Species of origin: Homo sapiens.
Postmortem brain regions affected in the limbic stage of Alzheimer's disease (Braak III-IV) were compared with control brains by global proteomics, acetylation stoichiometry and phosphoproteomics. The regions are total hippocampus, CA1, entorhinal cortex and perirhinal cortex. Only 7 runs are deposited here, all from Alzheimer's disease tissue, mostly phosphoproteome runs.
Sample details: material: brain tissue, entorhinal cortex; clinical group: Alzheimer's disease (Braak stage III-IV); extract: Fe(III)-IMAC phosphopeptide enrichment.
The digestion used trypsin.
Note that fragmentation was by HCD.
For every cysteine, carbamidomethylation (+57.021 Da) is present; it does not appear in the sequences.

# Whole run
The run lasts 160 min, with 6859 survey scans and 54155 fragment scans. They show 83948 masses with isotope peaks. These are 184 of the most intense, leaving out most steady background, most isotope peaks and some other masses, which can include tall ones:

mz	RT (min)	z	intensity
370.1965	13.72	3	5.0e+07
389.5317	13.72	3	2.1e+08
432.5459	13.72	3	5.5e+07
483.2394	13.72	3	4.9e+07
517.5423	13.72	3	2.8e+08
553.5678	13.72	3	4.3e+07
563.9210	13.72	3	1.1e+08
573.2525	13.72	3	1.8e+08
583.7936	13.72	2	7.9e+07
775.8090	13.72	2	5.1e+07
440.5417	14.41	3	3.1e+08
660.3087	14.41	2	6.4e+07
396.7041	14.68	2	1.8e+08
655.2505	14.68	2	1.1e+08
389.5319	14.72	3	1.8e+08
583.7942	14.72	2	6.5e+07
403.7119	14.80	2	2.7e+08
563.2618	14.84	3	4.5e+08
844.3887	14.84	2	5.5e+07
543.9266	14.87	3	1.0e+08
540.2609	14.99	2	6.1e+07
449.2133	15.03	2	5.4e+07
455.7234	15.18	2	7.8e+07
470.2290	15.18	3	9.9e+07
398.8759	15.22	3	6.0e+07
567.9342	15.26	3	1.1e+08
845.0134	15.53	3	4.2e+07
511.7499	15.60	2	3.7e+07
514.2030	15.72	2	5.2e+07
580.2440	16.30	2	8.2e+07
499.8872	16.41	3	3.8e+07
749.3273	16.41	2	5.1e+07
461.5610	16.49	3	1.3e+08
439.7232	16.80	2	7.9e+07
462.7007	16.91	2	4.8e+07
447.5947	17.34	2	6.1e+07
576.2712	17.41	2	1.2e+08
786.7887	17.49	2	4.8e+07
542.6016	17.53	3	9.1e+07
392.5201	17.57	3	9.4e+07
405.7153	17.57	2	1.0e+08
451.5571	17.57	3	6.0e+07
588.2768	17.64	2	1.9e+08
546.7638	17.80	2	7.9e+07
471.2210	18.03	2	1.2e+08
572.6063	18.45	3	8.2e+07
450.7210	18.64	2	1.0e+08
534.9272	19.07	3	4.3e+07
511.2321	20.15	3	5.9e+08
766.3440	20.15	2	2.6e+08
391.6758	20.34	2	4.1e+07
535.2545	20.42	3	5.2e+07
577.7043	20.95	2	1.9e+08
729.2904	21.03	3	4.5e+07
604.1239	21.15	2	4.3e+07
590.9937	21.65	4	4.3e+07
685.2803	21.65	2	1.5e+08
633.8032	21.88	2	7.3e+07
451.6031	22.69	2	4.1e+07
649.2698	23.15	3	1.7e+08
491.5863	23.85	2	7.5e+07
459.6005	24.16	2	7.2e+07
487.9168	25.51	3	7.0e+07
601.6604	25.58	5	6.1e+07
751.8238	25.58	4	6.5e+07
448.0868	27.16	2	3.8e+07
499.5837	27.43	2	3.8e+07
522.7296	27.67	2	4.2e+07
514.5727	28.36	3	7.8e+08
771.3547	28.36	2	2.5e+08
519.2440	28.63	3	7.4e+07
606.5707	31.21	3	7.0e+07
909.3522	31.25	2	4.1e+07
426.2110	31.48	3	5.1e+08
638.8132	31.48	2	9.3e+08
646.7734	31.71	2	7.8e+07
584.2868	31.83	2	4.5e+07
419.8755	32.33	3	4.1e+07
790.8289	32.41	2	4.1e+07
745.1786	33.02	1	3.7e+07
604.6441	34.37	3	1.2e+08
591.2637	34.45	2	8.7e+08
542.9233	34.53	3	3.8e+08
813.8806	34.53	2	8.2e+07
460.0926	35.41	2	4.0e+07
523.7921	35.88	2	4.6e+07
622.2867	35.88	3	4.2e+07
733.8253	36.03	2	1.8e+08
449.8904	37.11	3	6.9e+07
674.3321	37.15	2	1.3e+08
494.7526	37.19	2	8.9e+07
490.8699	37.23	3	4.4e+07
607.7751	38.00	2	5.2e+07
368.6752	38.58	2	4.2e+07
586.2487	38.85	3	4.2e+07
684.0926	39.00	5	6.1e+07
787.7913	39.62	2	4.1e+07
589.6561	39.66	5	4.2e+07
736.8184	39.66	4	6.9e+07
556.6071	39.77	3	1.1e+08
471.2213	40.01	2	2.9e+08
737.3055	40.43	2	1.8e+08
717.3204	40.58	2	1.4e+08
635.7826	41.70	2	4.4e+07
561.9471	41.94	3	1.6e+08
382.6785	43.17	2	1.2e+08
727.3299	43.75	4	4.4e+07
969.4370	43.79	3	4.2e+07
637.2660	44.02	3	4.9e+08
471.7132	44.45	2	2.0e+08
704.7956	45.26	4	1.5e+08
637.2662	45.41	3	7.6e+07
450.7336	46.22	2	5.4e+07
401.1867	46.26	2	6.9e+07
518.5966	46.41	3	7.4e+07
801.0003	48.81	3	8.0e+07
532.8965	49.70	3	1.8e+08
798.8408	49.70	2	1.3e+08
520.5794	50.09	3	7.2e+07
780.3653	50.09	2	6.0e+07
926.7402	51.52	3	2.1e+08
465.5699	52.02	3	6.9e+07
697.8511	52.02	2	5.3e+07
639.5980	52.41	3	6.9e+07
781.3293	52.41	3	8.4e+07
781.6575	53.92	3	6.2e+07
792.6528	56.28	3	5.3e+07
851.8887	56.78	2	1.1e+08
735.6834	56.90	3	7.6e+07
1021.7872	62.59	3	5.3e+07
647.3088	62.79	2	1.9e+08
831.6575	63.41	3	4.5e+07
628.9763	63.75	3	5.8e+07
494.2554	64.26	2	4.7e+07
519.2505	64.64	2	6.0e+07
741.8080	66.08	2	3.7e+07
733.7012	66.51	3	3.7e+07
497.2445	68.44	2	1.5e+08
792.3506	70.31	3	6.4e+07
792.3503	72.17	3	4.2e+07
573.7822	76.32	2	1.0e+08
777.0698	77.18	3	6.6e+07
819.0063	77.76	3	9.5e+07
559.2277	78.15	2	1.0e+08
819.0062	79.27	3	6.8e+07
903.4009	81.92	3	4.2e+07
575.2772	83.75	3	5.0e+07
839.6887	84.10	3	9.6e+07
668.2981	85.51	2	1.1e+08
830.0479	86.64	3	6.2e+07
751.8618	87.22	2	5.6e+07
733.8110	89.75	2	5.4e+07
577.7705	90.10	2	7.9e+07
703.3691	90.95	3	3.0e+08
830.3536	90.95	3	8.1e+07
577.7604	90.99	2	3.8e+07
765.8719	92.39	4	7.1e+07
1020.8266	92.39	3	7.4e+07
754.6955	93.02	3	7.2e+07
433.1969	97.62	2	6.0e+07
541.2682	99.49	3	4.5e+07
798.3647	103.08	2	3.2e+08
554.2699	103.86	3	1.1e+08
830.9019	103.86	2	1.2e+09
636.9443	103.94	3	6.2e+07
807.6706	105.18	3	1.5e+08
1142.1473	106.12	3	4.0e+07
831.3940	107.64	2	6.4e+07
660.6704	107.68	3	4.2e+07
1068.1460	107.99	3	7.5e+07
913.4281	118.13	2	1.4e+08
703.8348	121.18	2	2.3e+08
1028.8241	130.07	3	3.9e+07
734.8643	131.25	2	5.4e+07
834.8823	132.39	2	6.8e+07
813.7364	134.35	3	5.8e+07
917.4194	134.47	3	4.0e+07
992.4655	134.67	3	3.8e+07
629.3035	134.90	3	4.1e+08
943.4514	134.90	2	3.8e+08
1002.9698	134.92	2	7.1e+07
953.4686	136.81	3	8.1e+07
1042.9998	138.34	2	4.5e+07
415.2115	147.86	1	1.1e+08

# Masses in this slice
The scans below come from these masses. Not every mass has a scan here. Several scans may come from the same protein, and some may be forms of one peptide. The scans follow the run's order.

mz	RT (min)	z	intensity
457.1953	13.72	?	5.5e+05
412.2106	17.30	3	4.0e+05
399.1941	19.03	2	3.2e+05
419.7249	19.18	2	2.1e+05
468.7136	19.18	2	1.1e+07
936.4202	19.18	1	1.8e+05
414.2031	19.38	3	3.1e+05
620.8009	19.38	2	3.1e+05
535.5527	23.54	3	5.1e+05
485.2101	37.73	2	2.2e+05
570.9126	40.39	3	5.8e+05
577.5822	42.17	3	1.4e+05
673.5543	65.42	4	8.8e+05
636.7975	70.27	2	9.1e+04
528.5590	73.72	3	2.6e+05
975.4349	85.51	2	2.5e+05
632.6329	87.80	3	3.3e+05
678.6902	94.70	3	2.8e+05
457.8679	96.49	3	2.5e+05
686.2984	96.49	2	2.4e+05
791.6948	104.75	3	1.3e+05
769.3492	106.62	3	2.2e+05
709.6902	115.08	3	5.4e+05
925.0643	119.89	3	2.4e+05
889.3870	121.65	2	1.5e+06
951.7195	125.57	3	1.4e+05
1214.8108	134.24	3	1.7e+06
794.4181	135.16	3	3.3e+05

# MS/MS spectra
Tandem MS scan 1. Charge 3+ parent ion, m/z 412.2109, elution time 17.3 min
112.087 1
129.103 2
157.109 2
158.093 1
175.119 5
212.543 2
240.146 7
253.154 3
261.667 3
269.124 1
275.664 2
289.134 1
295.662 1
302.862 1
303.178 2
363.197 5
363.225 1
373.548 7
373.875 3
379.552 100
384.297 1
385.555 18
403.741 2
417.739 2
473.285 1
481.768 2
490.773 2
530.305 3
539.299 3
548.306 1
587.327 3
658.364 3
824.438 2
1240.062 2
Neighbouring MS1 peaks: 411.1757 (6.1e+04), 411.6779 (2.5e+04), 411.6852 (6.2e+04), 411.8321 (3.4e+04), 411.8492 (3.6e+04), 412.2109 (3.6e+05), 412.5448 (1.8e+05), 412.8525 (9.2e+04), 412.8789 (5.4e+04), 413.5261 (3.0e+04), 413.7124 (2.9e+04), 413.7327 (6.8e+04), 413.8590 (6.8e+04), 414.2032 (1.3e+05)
Peak annotations:
112.087: imm(R-NH3)
157.109: b_2(2+)
158.093: y_1-NH3
175.119: y_1
240.146: b_4-H3PO4(2+)
275.664: b_5-H3PO4(2+)
289.134: b_4(2+)
303.178: y_2
379.552: p-H3PO4(3+)
417.739: b_9-H3PO4(2+)
473.285: y_4
481.768: b_10-H3PO4(2+)
490.773: y_10-H3PO4(2+)
530.305: y_5
587.327: y_6
658.364: y_7
824.438: y_9-H3PO4
Candidate peptides:
1. RRPS(ph)AGGGLQR (confidence 0.99)
Protein: Proline-rich protein 36 (PRR36, Q9H6K5)

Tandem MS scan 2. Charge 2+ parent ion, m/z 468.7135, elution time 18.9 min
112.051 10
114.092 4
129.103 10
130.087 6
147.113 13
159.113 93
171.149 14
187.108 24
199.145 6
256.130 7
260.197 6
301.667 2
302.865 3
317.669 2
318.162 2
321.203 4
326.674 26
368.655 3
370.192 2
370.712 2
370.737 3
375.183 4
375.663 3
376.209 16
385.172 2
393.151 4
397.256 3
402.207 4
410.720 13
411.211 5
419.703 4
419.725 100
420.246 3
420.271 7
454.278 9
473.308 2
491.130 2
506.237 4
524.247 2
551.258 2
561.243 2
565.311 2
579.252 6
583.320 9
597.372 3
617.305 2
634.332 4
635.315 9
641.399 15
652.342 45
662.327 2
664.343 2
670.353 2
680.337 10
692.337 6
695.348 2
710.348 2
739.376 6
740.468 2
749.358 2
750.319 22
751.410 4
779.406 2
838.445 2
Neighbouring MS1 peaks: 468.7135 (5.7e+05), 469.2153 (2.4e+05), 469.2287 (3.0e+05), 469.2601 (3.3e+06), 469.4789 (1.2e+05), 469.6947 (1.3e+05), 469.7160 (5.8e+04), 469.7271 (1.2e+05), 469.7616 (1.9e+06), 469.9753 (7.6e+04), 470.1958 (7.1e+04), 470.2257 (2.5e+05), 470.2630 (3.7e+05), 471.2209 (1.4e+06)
Peak annotations:
129.103: y_1-H2O
130.087: y_1-NH3
147.113: y_1
159.113: a_2
187.108: b_2
256.130: b_3-H3PO4
260.197: y_2
326.674: y_6-H3PO4(2+)
375.663: y_6(2+)
376.209: y_7-H3PO4(2+)
385.172: b_4-H3PO4
397.256: y_3
419.725: p-H3PO4(2+)
454.278: y_4
491.130: internal S(ph)EGH
565.311: y_5-H2O
579.252: b_6-H3PO4
583.320: y_5
652.342: y_6-H3PO4
692.337: b_7-H3PO4
750.319: y_6
751.410: y_7-H3PO4
Candidate peptides:
1. SVS(ph)EGHLK (confidence 0.99)
Protein: Glial fibrillary acidic protein (GFAP, P14136)

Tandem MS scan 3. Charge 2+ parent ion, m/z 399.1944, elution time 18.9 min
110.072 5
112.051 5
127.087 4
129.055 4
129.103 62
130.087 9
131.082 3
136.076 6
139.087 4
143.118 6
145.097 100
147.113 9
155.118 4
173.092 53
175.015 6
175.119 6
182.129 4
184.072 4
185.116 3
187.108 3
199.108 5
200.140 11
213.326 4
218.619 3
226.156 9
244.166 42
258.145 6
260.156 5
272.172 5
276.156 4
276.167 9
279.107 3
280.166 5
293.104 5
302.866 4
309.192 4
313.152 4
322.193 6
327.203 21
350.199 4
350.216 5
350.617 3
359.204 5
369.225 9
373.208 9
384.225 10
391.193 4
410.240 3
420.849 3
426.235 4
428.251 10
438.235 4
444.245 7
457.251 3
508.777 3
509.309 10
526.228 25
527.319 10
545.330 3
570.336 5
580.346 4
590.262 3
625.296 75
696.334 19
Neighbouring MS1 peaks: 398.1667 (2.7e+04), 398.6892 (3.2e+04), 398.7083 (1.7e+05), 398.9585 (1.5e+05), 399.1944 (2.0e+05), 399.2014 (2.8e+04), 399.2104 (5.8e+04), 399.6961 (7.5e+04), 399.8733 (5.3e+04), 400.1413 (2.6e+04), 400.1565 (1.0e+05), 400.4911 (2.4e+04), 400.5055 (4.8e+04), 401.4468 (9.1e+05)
Peak annotations:
129.103: y_1-H2O
130.087: y_1-NH3
145.097: a_2
147.113: y_1
173.092: b_2
226.156: y_2-H2O
244.166: y_2
313.152: y_5(2+)
327.203: y_3-H3PO4
373.208: b_4
428.251: y_4-H3PO4
526.228: y_4
527.319: y_5-H3PO4
625.296: y_5
696.334: y_6
Candidate peptides:
1. TAVTT(ph)PK (confidence 0.98)
Protein: Active breakpoint cluster region-related protein (ABR, Q12979)

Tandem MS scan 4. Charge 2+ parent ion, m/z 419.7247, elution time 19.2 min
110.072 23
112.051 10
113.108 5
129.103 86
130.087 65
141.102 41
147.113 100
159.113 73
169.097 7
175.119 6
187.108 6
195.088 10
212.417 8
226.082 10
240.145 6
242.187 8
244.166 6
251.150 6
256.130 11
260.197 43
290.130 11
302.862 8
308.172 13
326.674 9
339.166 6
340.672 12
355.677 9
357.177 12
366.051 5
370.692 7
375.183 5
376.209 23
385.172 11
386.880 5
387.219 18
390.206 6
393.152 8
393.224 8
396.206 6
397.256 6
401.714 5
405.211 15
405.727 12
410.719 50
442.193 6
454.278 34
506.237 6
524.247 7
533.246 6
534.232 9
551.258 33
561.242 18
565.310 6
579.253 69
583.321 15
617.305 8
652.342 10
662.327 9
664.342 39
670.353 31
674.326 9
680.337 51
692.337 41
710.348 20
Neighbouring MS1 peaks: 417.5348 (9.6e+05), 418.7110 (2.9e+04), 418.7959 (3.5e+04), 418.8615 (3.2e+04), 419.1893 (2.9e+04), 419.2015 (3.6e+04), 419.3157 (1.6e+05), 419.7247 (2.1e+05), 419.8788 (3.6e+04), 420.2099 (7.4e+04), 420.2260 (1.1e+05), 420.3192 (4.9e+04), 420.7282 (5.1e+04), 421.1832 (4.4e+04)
Against scan 2, this peptide measures about 97.98 Da lighter. Recurring here: scan 2's b_2, y_1, y_2, y_3, y_4 and y_5. Shifted by that mass, divided by the ion's charge: scan 2's y_6 to 652.342, y_6(2+) to 326.674.
Peak annotations:
110.072: imm(H)
129.103: y_1-H2O
130.087: y_1-NH3
147.113: y_1
159.113: a_2
169.097: b_2-H2O
187.108: b_2
195.088: internal GH
242.187: y_2-H2O
251.150: internal HL
256.130: b_3
260.197: y_2
290.130: b_6(2+)
308.172: internal GHL
326.674: y_6(2+)
357.177: a_4
376.209: y_7(2+)
385.172: b_4
393.152: internal S(-h2o)EGH
397.256: y_3
410.719: p-H2O(2+)
442.193: b_5
454.278: y_4
551.258: a_6
561.242: b_6-H2O
565.310: y_5-H2O
579.253: b_6
583.321: y_5
652.342: y_6
664.342: a_7
674.326: b_7-H2O
692.337: b_7
Candidate peptides:
1. SVS(-h2o)EGHLK (confidence 0.60)
2. S(-h2o)VSEGHLK (confidence 0.25)
3. anything else (confidence 0.15)
Protein: Glial fibrillary acidic protein (GFAP, P14136)

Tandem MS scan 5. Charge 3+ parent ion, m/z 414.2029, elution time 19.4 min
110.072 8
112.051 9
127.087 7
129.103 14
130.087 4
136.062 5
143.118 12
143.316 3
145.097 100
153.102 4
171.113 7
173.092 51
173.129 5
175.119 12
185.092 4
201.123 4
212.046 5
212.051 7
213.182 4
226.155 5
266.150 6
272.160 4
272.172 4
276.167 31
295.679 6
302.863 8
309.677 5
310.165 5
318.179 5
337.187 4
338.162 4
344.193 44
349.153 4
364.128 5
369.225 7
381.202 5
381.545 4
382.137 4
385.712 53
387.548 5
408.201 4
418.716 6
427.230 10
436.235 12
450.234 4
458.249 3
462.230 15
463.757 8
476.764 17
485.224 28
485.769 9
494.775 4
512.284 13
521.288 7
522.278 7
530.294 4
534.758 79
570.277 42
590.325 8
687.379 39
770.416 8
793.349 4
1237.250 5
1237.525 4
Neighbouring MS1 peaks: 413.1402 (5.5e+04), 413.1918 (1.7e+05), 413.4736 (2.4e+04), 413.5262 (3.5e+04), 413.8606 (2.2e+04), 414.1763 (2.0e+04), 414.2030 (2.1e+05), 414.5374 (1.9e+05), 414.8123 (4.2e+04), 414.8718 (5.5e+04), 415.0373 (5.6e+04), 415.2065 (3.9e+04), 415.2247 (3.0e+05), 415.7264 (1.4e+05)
Against scan 3, the neutral mass is about 443.21 Da heavier. Shared peaks include scan 3's b_2. Shifted by that mass, divided by the ion's charge: that scan's y_1 to 590.325 (y_5 here), y_2 to 687.379 (y_6 here), y_5(2+) to 534.758 (y_9(2+) here).
Peak annotations:
143.118: internal AV-CO
145.097: a_2
171.113: internal AV
173.092: b_2
173.129: internal VT-CO
175.119: y_1
201.123: internal VT
226.155: internal PK
272.160: b_3
276.167: y_2
344.193: y_6(2+)
364.128: internal VTT(ph)-H2O
381.545: p-H3PO4(3+)
382.137: internal VTT(ph)
385.712: y_7-H3PO4(2+)
408.201: p-H2O(3+)
436.235: y_8-H3PO4(2+)
462.230: y_4
485.224: y_8(2+)
485.769: y_9-H3PO4(2+)
521.288: y_10-H3PO4(2+)
534.758: y_9(2+)
570.277: y_10(2+)
590.325: y_5
687.379: y_6
770.416: y_7-H3PO4
Candidate peptides:
1. TAVTT(ph)PKGETR (confidence 0.99)
Protein: Active breakpoint cluster region-related protein (ABR, Q12979)

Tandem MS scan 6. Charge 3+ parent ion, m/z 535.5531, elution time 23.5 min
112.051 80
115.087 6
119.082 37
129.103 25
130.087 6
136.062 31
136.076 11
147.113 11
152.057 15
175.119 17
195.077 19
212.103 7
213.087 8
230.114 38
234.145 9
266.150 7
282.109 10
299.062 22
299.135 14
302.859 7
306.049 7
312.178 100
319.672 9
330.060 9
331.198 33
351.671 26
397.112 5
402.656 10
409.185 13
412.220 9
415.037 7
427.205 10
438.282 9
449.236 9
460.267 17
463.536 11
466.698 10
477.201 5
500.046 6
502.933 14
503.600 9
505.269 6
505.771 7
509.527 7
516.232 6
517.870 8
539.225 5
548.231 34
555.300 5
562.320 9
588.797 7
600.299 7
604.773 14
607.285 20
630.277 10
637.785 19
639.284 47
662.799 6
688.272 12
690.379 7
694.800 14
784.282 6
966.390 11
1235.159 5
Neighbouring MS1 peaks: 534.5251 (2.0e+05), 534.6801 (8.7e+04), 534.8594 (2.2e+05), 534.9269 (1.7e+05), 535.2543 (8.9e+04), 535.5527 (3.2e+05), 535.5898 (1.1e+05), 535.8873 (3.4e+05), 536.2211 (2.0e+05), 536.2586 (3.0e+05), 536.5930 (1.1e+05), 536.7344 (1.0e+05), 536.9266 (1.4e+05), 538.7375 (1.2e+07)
Peak annotations: no assignments
Candidate peptides: unidentified

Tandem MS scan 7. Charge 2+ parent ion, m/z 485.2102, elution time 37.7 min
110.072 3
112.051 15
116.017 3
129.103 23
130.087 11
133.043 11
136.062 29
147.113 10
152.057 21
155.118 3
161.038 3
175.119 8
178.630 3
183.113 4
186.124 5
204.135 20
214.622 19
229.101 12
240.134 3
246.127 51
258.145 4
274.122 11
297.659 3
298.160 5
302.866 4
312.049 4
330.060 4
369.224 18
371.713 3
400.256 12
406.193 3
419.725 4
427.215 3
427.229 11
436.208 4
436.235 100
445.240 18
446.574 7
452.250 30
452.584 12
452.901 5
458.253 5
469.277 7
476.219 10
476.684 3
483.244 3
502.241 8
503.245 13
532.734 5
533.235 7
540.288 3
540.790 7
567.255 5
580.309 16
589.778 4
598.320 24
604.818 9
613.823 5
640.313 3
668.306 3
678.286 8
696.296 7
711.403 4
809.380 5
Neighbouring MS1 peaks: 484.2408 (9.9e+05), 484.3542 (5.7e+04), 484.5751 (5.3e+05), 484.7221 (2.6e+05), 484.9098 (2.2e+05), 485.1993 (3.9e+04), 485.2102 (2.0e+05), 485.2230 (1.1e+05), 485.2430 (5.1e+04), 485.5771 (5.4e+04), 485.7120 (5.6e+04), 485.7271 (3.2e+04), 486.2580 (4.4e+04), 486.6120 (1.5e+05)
Peak annotations:
129.103: y_1-H2O
130.087: y_1-NH3
133.043: a_1
147.113: y_1
186.124: y_2-H2O
204.135: y_2
246.127: a_2
274.122: b_2
400.256: y_4
469.277: y_5-H3PO4
567.255: y_5
598.320: y_6-H3PO4
668.306: b_6-H3PO4
678.286: y_6-H2O
696.296: y_6
711.403: y_7-H3PO4
809.380: y_7
Candidate peptides:
1. CLES(ph)PVGK (confidence 0.99)
Protein: Isoform 2 of Casein kinase I isoform alpha (CSNK1A1, P48729-2)

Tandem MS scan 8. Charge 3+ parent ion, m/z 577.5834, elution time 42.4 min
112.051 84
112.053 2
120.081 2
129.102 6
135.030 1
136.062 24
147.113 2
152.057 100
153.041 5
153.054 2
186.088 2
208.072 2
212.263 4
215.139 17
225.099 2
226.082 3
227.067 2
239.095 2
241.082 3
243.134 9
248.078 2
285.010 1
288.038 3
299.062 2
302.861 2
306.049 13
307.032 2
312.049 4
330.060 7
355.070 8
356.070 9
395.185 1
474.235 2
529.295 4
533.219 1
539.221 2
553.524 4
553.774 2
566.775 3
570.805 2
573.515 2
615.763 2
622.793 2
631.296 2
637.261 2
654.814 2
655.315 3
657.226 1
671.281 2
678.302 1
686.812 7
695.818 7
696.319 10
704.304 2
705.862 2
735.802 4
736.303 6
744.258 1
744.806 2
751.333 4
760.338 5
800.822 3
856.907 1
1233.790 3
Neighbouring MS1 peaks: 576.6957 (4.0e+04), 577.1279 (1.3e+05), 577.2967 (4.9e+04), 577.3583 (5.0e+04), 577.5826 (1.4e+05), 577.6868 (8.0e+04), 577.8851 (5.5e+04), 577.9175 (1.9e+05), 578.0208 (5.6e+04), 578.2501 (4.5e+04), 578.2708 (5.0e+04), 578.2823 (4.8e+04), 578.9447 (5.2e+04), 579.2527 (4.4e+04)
Peak annotations:
215.139: a_2
243.134: b_2
474.235: y_8-H3PO4(2+)
539.221: b_9-NH3(2+)
566.775: y_10-H3PO4(2+)
615.763: y_10(2+)
631.296: y_11-H3PO4(2+)
637.261: y_5
671.281: y_11-H2O(2+)
695.818: y_12-H3PO4(2+)
696.319: y_12-H3PO4(2+)+i
735.802: y_12-H2O(2+)
736.303: y_12-NH3(2+)
744.806: y_12(2+)
760.338: y_13-H3PO4(2+)
800.822: y_13-NH3(2+)
Candidate peptides:
1. LEEEGQS(ph)LKDEM(ox)AR (confidence 0.90)
Protein: Glial fibrillary acidic protein (GFAP, P14136)

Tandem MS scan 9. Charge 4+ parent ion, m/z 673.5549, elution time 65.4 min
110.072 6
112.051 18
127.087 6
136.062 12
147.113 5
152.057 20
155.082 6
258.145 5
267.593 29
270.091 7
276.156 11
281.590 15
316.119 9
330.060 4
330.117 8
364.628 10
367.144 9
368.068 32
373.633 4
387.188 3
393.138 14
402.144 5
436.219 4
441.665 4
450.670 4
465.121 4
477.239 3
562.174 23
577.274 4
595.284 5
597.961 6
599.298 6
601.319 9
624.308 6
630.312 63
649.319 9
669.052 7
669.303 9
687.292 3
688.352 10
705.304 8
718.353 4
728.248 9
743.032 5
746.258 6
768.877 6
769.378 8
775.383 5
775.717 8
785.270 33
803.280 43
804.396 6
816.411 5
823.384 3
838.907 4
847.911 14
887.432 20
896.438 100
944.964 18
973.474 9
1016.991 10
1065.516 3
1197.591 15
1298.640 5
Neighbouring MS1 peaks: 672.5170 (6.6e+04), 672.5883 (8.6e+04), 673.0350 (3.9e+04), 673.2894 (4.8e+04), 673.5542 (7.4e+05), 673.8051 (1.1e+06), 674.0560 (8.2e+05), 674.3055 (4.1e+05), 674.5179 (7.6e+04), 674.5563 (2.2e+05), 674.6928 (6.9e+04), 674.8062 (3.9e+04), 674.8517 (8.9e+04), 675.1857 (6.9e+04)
Peak annotations: no assignments
Candidate peptides: no reliable match

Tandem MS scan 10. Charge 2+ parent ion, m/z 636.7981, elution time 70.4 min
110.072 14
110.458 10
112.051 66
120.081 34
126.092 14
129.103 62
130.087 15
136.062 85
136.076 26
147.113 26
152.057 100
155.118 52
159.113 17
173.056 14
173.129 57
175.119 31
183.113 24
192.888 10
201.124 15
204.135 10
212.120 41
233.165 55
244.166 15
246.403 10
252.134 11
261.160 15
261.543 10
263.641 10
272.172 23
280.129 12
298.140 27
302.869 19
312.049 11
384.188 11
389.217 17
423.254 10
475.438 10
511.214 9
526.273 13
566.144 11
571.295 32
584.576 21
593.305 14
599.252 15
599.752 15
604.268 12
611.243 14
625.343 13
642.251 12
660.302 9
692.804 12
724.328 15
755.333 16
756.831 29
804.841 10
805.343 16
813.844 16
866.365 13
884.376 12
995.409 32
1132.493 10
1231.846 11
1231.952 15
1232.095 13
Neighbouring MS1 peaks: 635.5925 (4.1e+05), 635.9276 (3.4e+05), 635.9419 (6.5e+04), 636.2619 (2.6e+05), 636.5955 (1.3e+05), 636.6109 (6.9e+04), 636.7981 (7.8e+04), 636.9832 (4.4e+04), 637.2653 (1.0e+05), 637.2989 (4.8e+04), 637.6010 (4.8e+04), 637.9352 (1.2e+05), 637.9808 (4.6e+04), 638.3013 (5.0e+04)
Peak annotations:
120.081: imm(F)
129.103: y_1-H2O
130.087: y_1-NH3
147.113: y_1
233.165: a_2
244.166: y_2
261.160: b_2
389.217: b_3
642.251: y_6
755.333: y_7
866.365: y_8-H2O
884.376: y_8
995.409: y_9-NH3
Candidate peptides:
1. FIQELSGSS(ph)PK (confidence 0.45)
2. FIQELS(ph)GSSPK (confidence 0.30)
3. FIQELSGS(ph)SPK (confidence 0.25)
Protein: Transcription factor AP-4 (TFAP4, Q01664)

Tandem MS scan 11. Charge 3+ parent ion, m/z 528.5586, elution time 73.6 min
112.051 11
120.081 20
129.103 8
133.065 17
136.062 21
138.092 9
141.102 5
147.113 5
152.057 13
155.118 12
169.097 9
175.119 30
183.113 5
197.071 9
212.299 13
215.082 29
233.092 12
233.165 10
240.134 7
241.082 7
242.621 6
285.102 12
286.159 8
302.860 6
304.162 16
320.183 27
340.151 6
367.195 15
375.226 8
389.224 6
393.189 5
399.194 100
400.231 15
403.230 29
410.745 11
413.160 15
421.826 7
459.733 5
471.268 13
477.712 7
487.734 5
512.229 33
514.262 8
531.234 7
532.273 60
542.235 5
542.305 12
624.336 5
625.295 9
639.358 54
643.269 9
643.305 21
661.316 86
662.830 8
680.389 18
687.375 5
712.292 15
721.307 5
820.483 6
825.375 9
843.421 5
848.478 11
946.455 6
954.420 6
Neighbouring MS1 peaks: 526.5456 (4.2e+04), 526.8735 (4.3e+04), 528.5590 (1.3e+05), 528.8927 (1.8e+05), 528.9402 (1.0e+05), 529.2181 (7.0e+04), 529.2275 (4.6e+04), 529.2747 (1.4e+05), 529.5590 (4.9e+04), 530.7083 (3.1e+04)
Peak annotations:
175.119: y_1
285.102: b_2
304.162: y_2
403.230: y_3
413.160: b_3
477.712: b_8-H3PO4(2+)
487.734: y_8-H3PO4(2+)
512.229: b_4
514.262: y_4-H2O
532.273: y_4
542.235: b_9-H3PO4(2+)
643.269: b_5
643.305: y_5-H2O
661.316: y_5
712.292: b_6-H3PO4
825.375: b_7-H3PO4
843.421: y_7-H3PO4
954.420: b_8-H3PO4
Candidate peptides:
1. M(ox)HQVMS(ph)IEEVER (confidence 0.99)
Protein: Charged multivesicular body protein 6 (CHMP6, Q96FZ7)

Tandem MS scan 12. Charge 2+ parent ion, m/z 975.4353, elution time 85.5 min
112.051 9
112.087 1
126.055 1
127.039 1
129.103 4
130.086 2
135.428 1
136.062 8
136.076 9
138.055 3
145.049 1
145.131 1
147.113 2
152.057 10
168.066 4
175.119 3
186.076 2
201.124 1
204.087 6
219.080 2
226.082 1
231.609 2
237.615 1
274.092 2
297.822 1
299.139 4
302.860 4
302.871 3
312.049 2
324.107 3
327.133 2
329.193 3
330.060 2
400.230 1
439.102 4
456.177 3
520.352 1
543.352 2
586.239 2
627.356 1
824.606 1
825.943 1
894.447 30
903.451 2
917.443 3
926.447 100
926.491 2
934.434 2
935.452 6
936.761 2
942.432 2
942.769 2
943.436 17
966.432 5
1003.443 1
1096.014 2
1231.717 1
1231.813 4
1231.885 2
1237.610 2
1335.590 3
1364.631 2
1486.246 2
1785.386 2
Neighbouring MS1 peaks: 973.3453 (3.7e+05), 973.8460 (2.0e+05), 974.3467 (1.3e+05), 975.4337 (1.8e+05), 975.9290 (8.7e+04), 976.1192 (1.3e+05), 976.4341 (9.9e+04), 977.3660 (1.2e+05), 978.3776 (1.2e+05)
Peak annotations:
112.087: imm(R-NH3)
136.076: imm(Y)
175.119: y_1
324.107: b_2
329.193: y_3
400.230: y_4
586.239: b_4
627.356: y_7
926.447: p-H3PO4(2+)
943.436: p-CH4SO(2+)
966.432: p-H2O(2+)
1364.631: y_14
Candidate peptides:
1. RS(ph)YVSSGEM(ox)MVGGLAPGR (confidence 0.45)
2. RS(ph)YVSSGEMM(ox)VGGLAPGR (confidence 0.40)
3. RSY(ph)VSSGEM(ox)MVGGLAPGR (confidence 0.05)
Protein: Glial fibrillary acidic protein (GFAP, P14136)

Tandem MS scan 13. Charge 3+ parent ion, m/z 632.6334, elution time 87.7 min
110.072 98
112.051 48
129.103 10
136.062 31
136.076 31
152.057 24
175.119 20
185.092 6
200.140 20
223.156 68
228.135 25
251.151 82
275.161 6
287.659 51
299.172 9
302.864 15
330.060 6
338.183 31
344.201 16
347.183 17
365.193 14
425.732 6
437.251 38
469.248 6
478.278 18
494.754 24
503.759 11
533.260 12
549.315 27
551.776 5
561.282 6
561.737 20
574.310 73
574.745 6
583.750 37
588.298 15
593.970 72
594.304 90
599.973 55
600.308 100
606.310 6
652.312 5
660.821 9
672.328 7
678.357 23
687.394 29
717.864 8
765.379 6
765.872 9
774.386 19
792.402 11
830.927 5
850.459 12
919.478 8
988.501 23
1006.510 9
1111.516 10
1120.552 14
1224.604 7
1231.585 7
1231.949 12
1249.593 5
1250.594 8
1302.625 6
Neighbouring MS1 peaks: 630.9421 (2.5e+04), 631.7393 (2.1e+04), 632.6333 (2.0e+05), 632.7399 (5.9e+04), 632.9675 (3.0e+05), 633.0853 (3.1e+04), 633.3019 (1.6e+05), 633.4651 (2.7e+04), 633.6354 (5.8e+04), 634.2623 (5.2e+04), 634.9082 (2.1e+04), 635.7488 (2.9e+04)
Peak annotations:
110.072: imm(H)
136.076: imm(Y)
175.119: y_1
200.140: internal LN-CO
223.156: a_2
228.135: internal LN
251.151: b_2
275.161: b_5(2+)
287.659: y_4(2+)
299.172: internal NLA
338.183: y_2
344.201: y_5(2+)
347.183: b_3-H2O
365.193: b_3
425.732: y_6(2+)
437.251: y_3
478.278: b_4
503.759: y_8-H3PO4(2+)
549.315: b_5
574.310: y_4
599.973: p-H3PO4(3+)
600.308: p-H3PO4(3+)+i
660.821: y_11-H3PO4(2+)
678.357: b_6
687.394: y_5
774.386: b_7-H2O
792.402: b_7
830.927: y_14-H3PO4(2+)
850.459: y_6
919.478: y_7-H3PO4
1006.510: y_8-H3PO4
1111.516: b_10-H3PO4
1120.552: y_9-H3PO4
1224.604: b_11-H3PO4
1249.593: y_10-H3PO4
Candidate peptides:
1. HLNLAENSS(ph)YIHVYR (confidence 0.50)
2. HLNLAENS(ph)SYIHVYR (confidence 0.45)
Protein: Protein kinase C and casein kinase substrate in neurons protein 1 (PACSIN1, Q9BY11)

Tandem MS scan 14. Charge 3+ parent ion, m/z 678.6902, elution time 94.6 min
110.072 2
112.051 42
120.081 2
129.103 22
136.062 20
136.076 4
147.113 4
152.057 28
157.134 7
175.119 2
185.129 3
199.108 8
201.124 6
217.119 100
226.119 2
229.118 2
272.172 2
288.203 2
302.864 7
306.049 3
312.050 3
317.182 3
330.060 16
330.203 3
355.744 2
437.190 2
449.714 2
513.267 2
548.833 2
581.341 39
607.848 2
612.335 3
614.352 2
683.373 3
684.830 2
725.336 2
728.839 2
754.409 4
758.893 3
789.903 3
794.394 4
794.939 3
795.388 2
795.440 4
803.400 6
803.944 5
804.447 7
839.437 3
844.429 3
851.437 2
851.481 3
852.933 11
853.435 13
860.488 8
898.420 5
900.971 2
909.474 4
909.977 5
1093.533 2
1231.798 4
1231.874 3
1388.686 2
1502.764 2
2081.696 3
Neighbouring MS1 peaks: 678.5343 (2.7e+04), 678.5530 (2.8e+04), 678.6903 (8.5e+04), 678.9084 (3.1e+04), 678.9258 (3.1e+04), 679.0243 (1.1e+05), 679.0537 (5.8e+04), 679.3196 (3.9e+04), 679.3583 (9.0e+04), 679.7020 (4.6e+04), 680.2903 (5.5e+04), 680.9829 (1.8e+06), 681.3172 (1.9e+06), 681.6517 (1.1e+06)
Peak annotations:
199.108: y_2-H2O
217.119: y_2
317.182: b_3
330.203: y_3
513.267: internal PQSSL
612.335: internal PQSSLV
614.352: b_6
683.373: b_7-H3PO4
754.409: b_15-H3PO4(2+)
758.893: y_14-NH3(2+)
794.394: b_15-H2O(2+)
803.400: b_15(2+)
803.944: b_16-H3PO4(2+)
804.447: b_16-H3PO4(2+)+i
852.933: b_16(2+)
853.435: b_16(2+)+i
860.488: b_17-H3PO4(2+)
909.474: b_17(2+)
909.977: b_17(2+)+i
1093.533: b_10
Candidate peptides:
1. STKPSLS(ph)PSKPQSSLVIPT (confidence 0.75)
2. STKPSLSPS(ph)KPQSSLVIPT (confidence 0.10)
3. anything else (confidence 0.15)
Protein: Guanylate cyclase soluble subunit alpha-1 (GUCY1A1, Q02108)

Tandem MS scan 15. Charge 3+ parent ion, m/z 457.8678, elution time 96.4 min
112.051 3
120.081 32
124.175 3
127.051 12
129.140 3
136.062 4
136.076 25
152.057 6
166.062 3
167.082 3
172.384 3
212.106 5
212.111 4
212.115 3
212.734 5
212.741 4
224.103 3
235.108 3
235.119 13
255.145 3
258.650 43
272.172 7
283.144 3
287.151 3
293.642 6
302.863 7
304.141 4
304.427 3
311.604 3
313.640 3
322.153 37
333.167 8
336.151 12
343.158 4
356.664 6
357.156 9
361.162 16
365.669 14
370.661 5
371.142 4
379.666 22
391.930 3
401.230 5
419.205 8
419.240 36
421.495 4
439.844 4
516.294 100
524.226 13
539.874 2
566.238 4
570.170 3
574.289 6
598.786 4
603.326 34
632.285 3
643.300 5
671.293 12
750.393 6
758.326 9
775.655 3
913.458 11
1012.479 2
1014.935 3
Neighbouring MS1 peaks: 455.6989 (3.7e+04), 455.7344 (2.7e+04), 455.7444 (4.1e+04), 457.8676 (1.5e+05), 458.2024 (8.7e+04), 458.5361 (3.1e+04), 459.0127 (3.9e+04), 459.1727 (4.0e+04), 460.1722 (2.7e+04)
Peak annotations:
120.081: imm(F)
127.051: b_2-H3PO4
136.076: imm(Y)
224.103: b_3-H3PO4
235.108: internal FS
235.119: internal PH
255.145: y_2-NH3
258.650: y_4(2+)
272.172: y_2
311.604: b_5(2+)
336.151: b_6-H3PO4(2+)
361.162: b_4-H3PO4
379.666: b_7-H3PO4(2+)
401.230: y_3-H2O
419.240: y_3
516.294: y_4
524.226: b_5-H3PO4
574.289: y_9(2+)
603.326: y_5
632.285: internal PHYFS
671.293: b_6-H3PO4
750.393: y_6
758.326: b_7-H3PO4
913.458: y_7
Candidate peptides:
1. GS(ph)PHYFSPFRP (confidence 0.99)
Protein: Serine/arginine-rich splicing factor 9 (SRSF9, Q13242)

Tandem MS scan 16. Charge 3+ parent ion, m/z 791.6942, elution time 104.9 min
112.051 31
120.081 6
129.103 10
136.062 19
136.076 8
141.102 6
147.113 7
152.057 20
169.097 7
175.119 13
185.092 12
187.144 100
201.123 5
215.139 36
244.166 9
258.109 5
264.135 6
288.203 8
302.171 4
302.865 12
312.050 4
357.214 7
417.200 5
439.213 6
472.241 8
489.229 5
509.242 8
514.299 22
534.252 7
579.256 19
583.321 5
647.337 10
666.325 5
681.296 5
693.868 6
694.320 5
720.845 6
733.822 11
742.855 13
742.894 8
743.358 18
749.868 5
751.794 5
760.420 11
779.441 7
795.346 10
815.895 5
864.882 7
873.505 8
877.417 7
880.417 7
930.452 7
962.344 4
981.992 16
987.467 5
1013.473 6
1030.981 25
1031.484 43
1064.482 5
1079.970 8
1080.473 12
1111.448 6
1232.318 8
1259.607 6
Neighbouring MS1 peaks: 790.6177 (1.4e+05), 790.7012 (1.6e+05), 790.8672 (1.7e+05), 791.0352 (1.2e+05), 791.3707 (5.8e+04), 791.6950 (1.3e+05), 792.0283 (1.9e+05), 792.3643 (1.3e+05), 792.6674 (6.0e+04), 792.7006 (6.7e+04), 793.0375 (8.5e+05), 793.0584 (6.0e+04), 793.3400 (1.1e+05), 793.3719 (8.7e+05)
Peak annotations:
175.119: y_1
187.144: a_2
215.139: b_2
288.203: y_2
302.171: b_3
417.200: b_4
439.213: y_7(2+)
509.242: y_9-H3PO4(2+)
514.299: y_4
583.321: y_5-H3PO4
681.296: y_5
779.441: y_7-H3PO4
815.895: y_14-H3PO4(2+)
864.882: y_14(2+)
877.417: y_7
880.417: y_15-H3PO4(2+)
987.467: y_17-H3PO4(2+)
1030.981: y_18-H3PO4(2+)
1031.484: y_18-H3PO4(2+)+i
1079.970: y_18(2+)
1080.473: y_18(2+)+i
1259.607: y_11-H3PO4
Candidate peptides:
1. TLSDVEDQKELAS(ph)PVS(ph)PELR (confidence 0.99)
Protein: E3 ubiquitin-protein ligase UBR4 (UBR4, Q5T4S7)

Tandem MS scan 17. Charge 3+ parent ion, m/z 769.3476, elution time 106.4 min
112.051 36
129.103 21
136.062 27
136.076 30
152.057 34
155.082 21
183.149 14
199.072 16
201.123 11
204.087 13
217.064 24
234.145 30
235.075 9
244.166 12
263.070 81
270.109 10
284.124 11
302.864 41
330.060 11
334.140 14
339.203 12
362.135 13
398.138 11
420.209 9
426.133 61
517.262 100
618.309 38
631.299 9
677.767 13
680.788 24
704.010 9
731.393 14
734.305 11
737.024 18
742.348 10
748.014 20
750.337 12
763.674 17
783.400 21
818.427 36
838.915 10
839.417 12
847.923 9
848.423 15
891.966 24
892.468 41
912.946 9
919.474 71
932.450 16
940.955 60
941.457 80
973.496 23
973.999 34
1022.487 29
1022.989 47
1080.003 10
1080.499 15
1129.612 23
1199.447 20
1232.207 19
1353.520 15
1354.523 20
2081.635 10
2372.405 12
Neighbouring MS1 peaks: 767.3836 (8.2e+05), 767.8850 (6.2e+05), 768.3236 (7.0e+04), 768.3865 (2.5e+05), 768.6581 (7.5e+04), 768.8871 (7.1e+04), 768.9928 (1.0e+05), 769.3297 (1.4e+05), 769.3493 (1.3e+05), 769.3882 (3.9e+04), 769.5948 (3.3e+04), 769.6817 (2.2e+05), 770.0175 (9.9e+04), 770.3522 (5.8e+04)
Peak annotations:
129.103: y_1-H2O
136.076: imm(Y)
155.082: internal PG
199.072: b_2-CH4SO
201.123: internal SL
234.145: y_2
235.075: a_2
263.070: b_2
284.124: internal PGE
362.135: b_3-CH4SO
398.138: a_3
420.209: y_4
426.133: b_3
517.262: y_5
618.309: y_6
731.393: y_7
748.014: p-CH4SO(3+)
763.674: p-NH3(3+)
783.400: y_14(2+)
818.427: y_8
838.915: y_15-H2O(2+)
839.417: y_15-NH3(2+)
847.923: y_15(2+)
848.423: y_15(2+)+i
891.966: y_17-H3PO4(2+)
892.468: y_17-H3PO4(2+)+i
919.474: y_9
932.450: y_17-NH3(2+)
940.955: y_17(2+)
941.457: y_17(2+)+i
973.496: y_18-H3PO4(2+)
973.999: y_18-H3PO4(2+)+i
1022.487: y_18(2+)
1022.989: y_18(2+)+i
1080.003: y_19(2+)
1080.499: y_19(2+)+i
1129.612: y_11
Candidate peptides:
1. M(ox)DYGEELRS(ph)PITSLTPGESK (confidence 0.99)
Protein: Synaptotagmin-11 (SYT11, Q9BT88)

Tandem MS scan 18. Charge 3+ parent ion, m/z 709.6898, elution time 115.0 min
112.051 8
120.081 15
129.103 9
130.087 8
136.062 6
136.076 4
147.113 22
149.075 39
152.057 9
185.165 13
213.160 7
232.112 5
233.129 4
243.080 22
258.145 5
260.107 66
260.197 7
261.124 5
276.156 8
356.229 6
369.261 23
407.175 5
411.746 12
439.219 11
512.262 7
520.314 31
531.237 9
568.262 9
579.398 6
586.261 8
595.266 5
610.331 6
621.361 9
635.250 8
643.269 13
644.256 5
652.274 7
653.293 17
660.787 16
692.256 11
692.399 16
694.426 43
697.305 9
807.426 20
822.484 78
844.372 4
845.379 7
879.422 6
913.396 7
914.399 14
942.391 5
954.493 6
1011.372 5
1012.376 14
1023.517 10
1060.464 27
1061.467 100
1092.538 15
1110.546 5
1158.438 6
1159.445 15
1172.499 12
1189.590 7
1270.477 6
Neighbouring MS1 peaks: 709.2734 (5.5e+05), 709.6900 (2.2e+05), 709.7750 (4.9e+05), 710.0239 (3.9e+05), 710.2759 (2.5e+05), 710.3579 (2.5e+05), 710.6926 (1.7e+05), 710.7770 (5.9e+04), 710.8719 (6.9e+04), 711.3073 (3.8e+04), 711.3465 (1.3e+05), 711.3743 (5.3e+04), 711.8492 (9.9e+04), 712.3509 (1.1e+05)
Peak annotations:
120.081: imm(F)
129.103: y_1-H2O
130.087: y_1-NH3
136.076: imm(Y)
147.113: y_1
185.165: a_2
213.160: b_2
260.197: y_2
369.261: b_3
411.746: b_7(2+)
512.262: y_9-H3PO4(2+)
520.314: y_4
579.398: b_5
621.361: y_5
653.293: y_11(2+)
692.399: y_6
694.426: b_6
807.426: y_7
822.484: b_7
954.493: y_8
1023.517: y_9-H3PO4
1110.546: y_10-H3PO4
Candidate peptides:
1. VIRPLDQPSS(ph)FDATPYIK (confidence 0.85)
2. VIRPLDQPS(ph)SFDATPYIK (confidence 0.15)
Protein: Cullin-associated NEDD8-dissociated protein 1 (CAND1, Q86VP6)

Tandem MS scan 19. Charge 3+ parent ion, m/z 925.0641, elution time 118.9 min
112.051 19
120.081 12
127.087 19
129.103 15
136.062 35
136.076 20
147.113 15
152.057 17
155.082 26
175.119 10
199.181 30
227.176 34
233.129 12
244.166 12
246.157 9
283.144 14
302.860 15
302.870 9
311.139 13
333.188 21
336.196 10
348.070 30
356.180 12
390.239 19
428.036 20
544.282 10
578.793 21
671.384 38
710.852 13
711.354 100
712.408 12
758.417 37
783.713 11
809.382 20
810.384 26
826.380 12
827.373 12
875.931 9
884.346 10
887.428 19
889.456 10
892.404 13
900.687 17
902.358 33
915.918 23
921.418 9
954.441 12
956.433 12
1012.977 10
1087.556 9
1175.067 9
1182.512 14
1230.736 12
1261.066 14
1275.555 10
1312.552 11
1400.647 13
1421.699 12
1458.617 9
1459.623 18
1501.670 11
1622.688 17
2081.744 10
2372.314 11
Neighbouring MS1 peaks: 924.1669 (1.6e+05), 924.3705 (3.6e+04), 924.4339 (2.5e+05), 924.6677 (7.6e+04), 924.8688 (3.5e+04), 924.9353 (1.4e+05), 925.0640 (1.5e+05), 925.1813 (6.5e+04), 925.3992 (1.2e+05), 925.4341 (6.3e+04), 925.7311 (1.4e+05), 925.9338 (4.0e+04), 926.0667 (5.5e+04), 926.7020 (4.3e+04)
Peak annotations:
127.087: a_2
136.076: imm(Y)
155.082: b_2
175.119: y_1
246.157: y_2
333.188: y_3
336.196: y_6(2+)
544.282: y_10(2+)
578.793: y_11-H3PO4(2+)
671.384: y_6
758.417: y_7
884.346: b_9-H2O
887.428: y_16-H3PO4(2+)
889.456: y_8
892.404: p-H3PO4(3+)
902.358: b_9
1087.556: y_10
1261.066: y_23-H3PO4(2+)
1275.555: b_12
1400.647: y_13-H3PO4
Candidate peptides:
1. GPPEGSETM(ox)PYIDES(ph)PTMSPQLSAR (confidence 0.90)
Protein: Active breakpoint cluster region-related protein (ABR, Q12979)

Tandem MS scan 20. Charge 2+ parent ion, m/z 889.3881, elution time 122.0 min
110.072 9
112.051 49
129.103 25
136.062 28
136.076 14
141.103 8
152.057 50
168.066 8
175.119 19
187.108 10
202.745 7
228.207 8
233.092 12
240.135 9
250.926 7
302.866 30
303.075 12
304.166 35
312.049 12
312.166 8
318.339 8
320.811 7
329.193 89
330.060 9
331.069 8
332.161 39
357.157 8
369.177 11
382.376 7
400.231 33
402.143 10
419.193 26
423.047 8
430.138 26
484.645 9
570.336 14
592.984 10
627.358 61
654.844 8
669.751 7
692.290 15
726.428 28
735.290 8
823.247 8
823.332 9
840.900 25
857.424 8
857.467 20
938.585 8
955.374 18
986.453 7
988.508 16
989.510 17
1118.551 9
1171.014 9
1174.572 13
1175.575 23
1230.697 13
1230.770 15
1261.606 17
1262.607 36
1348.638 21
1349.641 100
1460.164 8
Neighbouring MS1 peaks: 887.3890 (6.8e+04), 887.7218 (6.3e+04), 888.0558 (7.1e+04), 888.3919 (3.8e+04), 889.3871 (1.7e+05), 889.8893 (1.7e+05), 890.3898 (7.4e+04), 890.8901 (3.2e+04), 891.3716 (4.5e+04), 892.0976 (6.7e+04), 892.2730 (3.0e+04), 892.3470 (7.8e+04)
Peak annotations:
136.076: imm(Y)
175.119: y_1
187.108: internal VS
233.092: b_2-H3PO4
303.075: a_2
312.166: y_3-NH3
329.193: y_3
331.069: b_2
332.161: b_3-H3PO4
400.231: y_4
402.143: a_3
419.193: b_4-H3PO4
430.138: b_3
570.336: y_6
627.358: y_7
692.290: b_7-H3PO4
726.428: y_8
823.332: b_8-H3PO4
857.467: y_9
988.508: y_10
989.510: y_10+i
1174.572: y_12
1261.606: y_13
1348.638: y_14
Candidate peptides:
1. S(ph)YVSSGEMMVGGLAPGR (confidence 0.99)
Protein: Glial fibrillary acidic protein (GFAP, P14136)

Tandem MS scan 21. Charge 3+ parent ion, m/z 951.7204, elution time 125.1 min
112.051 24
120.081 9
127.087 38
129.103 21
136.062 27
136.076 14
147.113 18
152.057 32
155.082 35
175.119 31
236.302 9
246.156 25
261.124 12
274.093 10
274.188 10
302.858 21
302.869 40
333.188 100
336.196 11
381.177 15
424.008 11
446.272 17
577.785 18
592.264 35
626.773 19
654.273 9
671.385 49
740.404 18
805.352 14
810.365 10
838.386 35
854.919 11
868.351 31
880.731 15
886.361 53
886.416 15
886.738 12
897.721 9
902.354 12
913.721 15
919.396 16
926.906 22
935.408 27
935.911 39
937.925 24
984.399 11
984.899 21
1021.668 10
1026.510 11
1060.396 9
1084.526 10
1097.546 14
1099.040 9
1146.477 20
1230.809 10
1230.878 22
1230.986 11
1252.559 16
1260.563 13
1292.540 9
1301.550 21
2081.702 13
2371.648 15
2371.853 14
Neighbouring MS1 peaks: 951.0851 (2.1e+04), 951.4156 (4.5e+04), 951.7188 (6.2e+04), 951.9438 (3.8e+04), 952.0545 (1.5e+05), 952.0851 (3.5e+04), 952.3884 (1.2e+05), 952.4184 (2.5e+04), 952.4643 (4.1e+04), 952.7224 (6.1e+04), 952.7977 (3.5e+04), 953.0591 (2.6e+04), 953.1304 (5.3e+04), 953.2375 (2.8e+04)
Compared with scan 19, the neutral mass is about 79.97 Da heavier. Shared peaks include scan 19's b_2, y_1, y_2, y_3, y_6 and y_6(2+). Shifted by that mass: that scan's y_7 to 838.386.
Peak annotations:
127.087: a_2
136.076: imm(Y)
155.082: b_2
175.119: y_1
246.156: y_2
261.124: internal PY
333.188: y_3
336.196: y_6(2+)
381.177: b_4
446.272: y_4
592.264: y_10(2+)
626.773: y_11-H3PO4(2+)
654.273: b_7
671.385: y_6
740.404: y_7-H3PO4
805.352: y_14-H3PO4(2+)
838.386: y_7
868.351: b_9-H2O
886.361: b_9
935.408: y_16-H3PO4(2+)
935.911: y_16-H3PO4(2+)+i
984.399: y_16(2+)
984.899: y_16(2+)+i
1146.477: b_11
Candidate peptides:
1. GPPEGSETMPYIDES(ph)PTM(ox)S(ph)PQLSAR (confidence 0.98)
Protein: Active breakpoint cluster region-related protein (ABR, Q12979)

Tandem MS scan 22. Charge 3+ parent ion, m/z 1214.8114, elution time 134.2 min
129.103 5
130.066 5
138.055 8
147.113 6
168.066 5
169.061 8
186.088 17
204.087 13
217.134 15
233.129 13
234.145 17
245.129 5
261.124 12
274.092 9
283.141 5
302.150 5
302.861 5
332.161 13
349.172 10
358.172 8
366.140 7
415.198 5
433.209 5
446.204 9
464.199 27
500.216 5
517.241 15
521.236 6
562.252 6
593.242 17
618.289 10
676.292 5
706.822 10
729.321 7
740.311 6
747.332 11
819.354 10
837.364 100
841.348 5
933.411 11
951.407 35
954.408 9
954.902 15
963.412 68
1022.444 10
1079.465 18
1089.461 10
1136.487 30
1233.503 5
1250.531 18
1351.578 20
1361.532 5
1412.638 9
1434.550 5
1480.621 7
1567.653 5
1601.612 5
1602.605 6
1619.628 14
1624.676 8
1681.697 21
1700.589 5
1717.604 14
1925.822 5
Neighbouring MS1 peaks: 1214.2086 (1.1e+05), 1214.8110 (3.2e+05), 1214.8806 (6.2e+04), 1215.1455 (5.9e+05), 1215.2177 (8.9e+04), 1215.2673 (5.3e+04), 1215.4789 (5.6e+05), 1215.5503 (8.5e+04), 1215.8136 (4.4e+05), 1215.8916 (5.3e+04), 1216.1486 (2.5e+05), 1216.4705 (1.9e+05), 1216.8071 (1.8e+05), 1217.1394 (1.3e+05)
Peak annotations:
129.103: y_1-H2O
147.113: y_1
169.061: b_2-NH3
186.088: b_2
217.134: internal PF-CO
233.129: internal PY-CO
234.145: y_2
245.129: internal PF
261.124: internal PY
283.141: b_3
302.150: internal PFG
332.161: internal PYA
349.172: y_3
433.209: internal PYAT
446.204: b_4
464.199: y_4
500.216: b_5-NH3
517.241: b_5
562.252: internal PYATE
593.242: y_5
618.289: b_6
676.292: y_13(2+)
729.321: b_7-H2O
740.311: y_6
747.332: b_7
819.354: y_7-H2O
837.364: y_7
841.348: y_17(2+)
933.411: b_8
951.407: y_8
954.408: y_19-H2O(2+)
954.902: y_19-NH3(2+)
963.412: y_19(2+)
1022.444: y_9
1079.465: y_10
1136.487: y_11
1233.503: y_12-NH3
1250.531: y_12
1351.578: y_13
1361.532: b_12-H3PO4
1480.621: y_14
1567.653: y_15
1619.628: b_15-H3PO4
1624.676: y_16
1681.697: y_17
1700.589: b_15-NH3
1717.604: b_15
1925.822: y_19
Candidate peptides:
1. GQPYATEWS(ph)DDESGNPFGGSETNGGANPFEDDSK (confidence 0.65)
2. GQPYATEWSDDES(ph)GNPFGGSETNGGANPFEDDSK (confidence 0.35)
Protein: Protein kinase C and casein kinase substrate in neurons protein 1 (PACSIN1, Q9BY11)

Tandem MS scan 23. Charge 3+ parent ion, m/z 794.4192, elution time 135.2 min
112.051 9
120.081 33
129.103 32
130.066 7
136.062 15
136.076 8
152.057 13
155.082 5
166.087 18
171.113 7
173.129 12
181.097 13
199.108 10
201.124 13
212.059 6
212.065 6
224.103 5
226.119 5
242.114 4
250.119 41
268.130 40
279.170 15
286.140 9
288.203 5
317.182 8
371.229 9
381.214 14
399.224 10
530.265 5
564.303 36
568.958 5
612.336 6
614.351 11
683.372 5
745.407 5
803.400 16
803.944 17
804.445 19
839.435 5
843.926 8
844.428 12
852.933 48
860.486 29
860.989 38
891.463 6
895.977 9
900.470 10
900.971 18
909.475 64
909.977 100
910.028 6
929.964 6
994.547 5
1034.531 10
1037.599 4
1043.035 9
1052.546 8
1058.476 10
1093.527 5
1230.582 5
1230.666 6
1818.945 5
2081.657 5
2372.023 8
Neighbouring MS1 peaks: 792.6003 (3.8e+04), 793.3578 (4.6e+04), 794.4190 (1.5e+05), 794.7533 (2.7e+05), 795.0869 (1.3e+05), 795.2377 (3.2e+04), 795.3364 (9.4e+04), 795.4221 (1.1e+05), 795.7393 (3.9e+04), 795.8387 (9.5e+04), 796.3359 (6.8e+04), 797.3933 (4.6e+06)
Peak annotations:
120.081: imm(F)
166.087: y_1
199.108: b_4-NH3(2+)
268.130: internal PTS-H2O
279.170: y_2
286.140: internal PTS
317.182: b_3
399.224: internal IPTS
564.303: y_5
612.336: internal PQSSLV
614.351: b_6
683.372: b_7-H3PO4
803.400: b_15(2+)
803.944: b_16-H3PO4(2+)
804.445: b_16-H3PO4(2+)+i
843.926: b_16-H2O(2+)
844.428: b_16-H2O(2+)+i
852.933: b_16(2+)
860.486: b_17-H3PO4(2+)
860.989: b_17-H3PO4(2+)+i
900.470: b_17-H2O(2+)
900.971: b_17-H2O(2+)+i
909.475: b_17(2+)
909.977: b_17(2+)+i
1043.035: b_20-H2O(2+)
1093.527: b_10
Candidate peptides:
1. STKPSLS(ph)PSKPQSSLVIPTSLF (confidence 0.85)
2. anything else (confidence 0.15)
Protein: Guanylate cyclase soluble subunit alpha-1 (GUCY1A1, Q02108)

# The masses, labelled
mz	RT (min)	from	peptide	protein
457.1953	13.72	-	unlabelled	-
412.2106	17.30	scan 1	RRPS(ph)AGGGLQR	PRR36
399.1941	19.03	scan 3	TAVTT(ph)PK	ABR
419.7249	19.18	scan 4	SVS(-h2o)EGHLK (site uncertain)	GFAP
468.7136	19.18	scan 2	SVS(ph)EGHLK	GFAP
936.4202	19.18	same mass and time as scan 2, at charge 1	SVS(ph)EGHLK	GFAP
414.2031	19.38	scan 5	TAVTT(ph)PKGETR	ABR
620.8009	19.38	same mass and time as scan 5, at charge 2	TAVTT(ph)PKGETR	ABR
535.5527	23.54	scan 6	unlabelled	-
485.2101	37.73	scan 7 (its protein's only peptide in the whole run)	CLES(ph)PVGK	CSNK1A1 (rests on one peptide)
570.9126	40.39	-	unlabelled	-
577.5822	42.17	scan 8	LEEEGQS(ph)LKDEM(ox)AR	GFAP
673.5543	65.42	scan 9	unlabelled	-
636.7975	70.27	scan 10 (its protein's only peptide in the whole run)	FIQELSGSS(ph)PK (site uncertain)	TFAP4 (rests on one peptide)
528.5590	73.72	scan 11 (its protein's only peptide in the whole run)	M(ox)HQVMS(ph)IEEVER	CHMP6 (rests on one peptide)
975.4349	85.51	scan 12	RS(ph)YVSSGEM(ox)MVGGLAPGR (site uncertain)	GFAP
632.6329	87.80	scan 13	HLNLAENSS(ph)YIHVYR (site uncertain)	PACSIN1
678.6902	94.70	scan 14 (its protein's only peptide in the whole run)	STKPSLS(ph)PSKPQSSLVIPT (site uncertain)	GUCY1A1 (rests on one peptide)
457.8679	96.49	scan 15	GS(ph)PHYFSPFRP	SRSF9
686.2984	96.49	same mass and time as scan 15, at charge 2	GS(ph)PHYFSPFRP	SRSF9
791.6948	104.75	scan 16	TLSDVEDQKELAS(ph)PVS(ph)PELR	UBR4
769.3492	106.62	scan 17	M(ox)DYGEELRS(ph)PITSLTPGESK	SYT11
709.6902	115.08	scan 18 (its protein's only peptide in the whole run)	VIRPLDQPSS(ph)FDATPYIK (site uncertain)	CAND1 (rests on one peptide)
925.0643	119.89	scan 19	GPPEGSETM(ox)PYIDES(ph)PTMSPQLSAR	ABR
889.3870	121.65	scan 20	S(ph)YVSSGEMMVGGLAPGR	GFAP
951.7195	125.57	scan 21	GPPEGSETMPYIDES(ph)PTM(ox)S(ph)PQLSAR	ABR
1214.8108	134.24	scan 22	GQPYATEWS(ph)DDESGNPFGGSETNGGANPFEDDSK (site uncertain)	PACSIN1
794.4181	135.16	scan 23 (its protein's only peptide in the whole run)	STKPSLS(ph)PSKPQSSLVIPTSLF	GUCY1A1 (rests on one peptide)

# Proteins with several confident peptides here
- Scans 2, 4, 8, 12 and 20: 4 peptides of Glial fibrillary acidic protein (GFAP, P14136). These scans cover residues 12-29, 331-344 and 398-405 of its 432 residues.
- Scans 3, 5, 19 and 21: 3 peptides of Active breakpoint cluster region-related protein (ABR, Q12979). These scans cover residues 39-63 and 290-300 of its 859 residues.
- Scans 13 and 22: 2 peptides of Protein kinase C and casein kinase substrate in neurons protein 1 (PACSIN1, Q9BY11). These scans cover residues 255-269 and 353-386 of its 444 residues.
- Scans 14 and 23: 2 peptides of Guanylate cyclase soluble subunit alpha-1 (GUCY1A1, Q02108). These scans cover residues 261-282 of its 690 residues.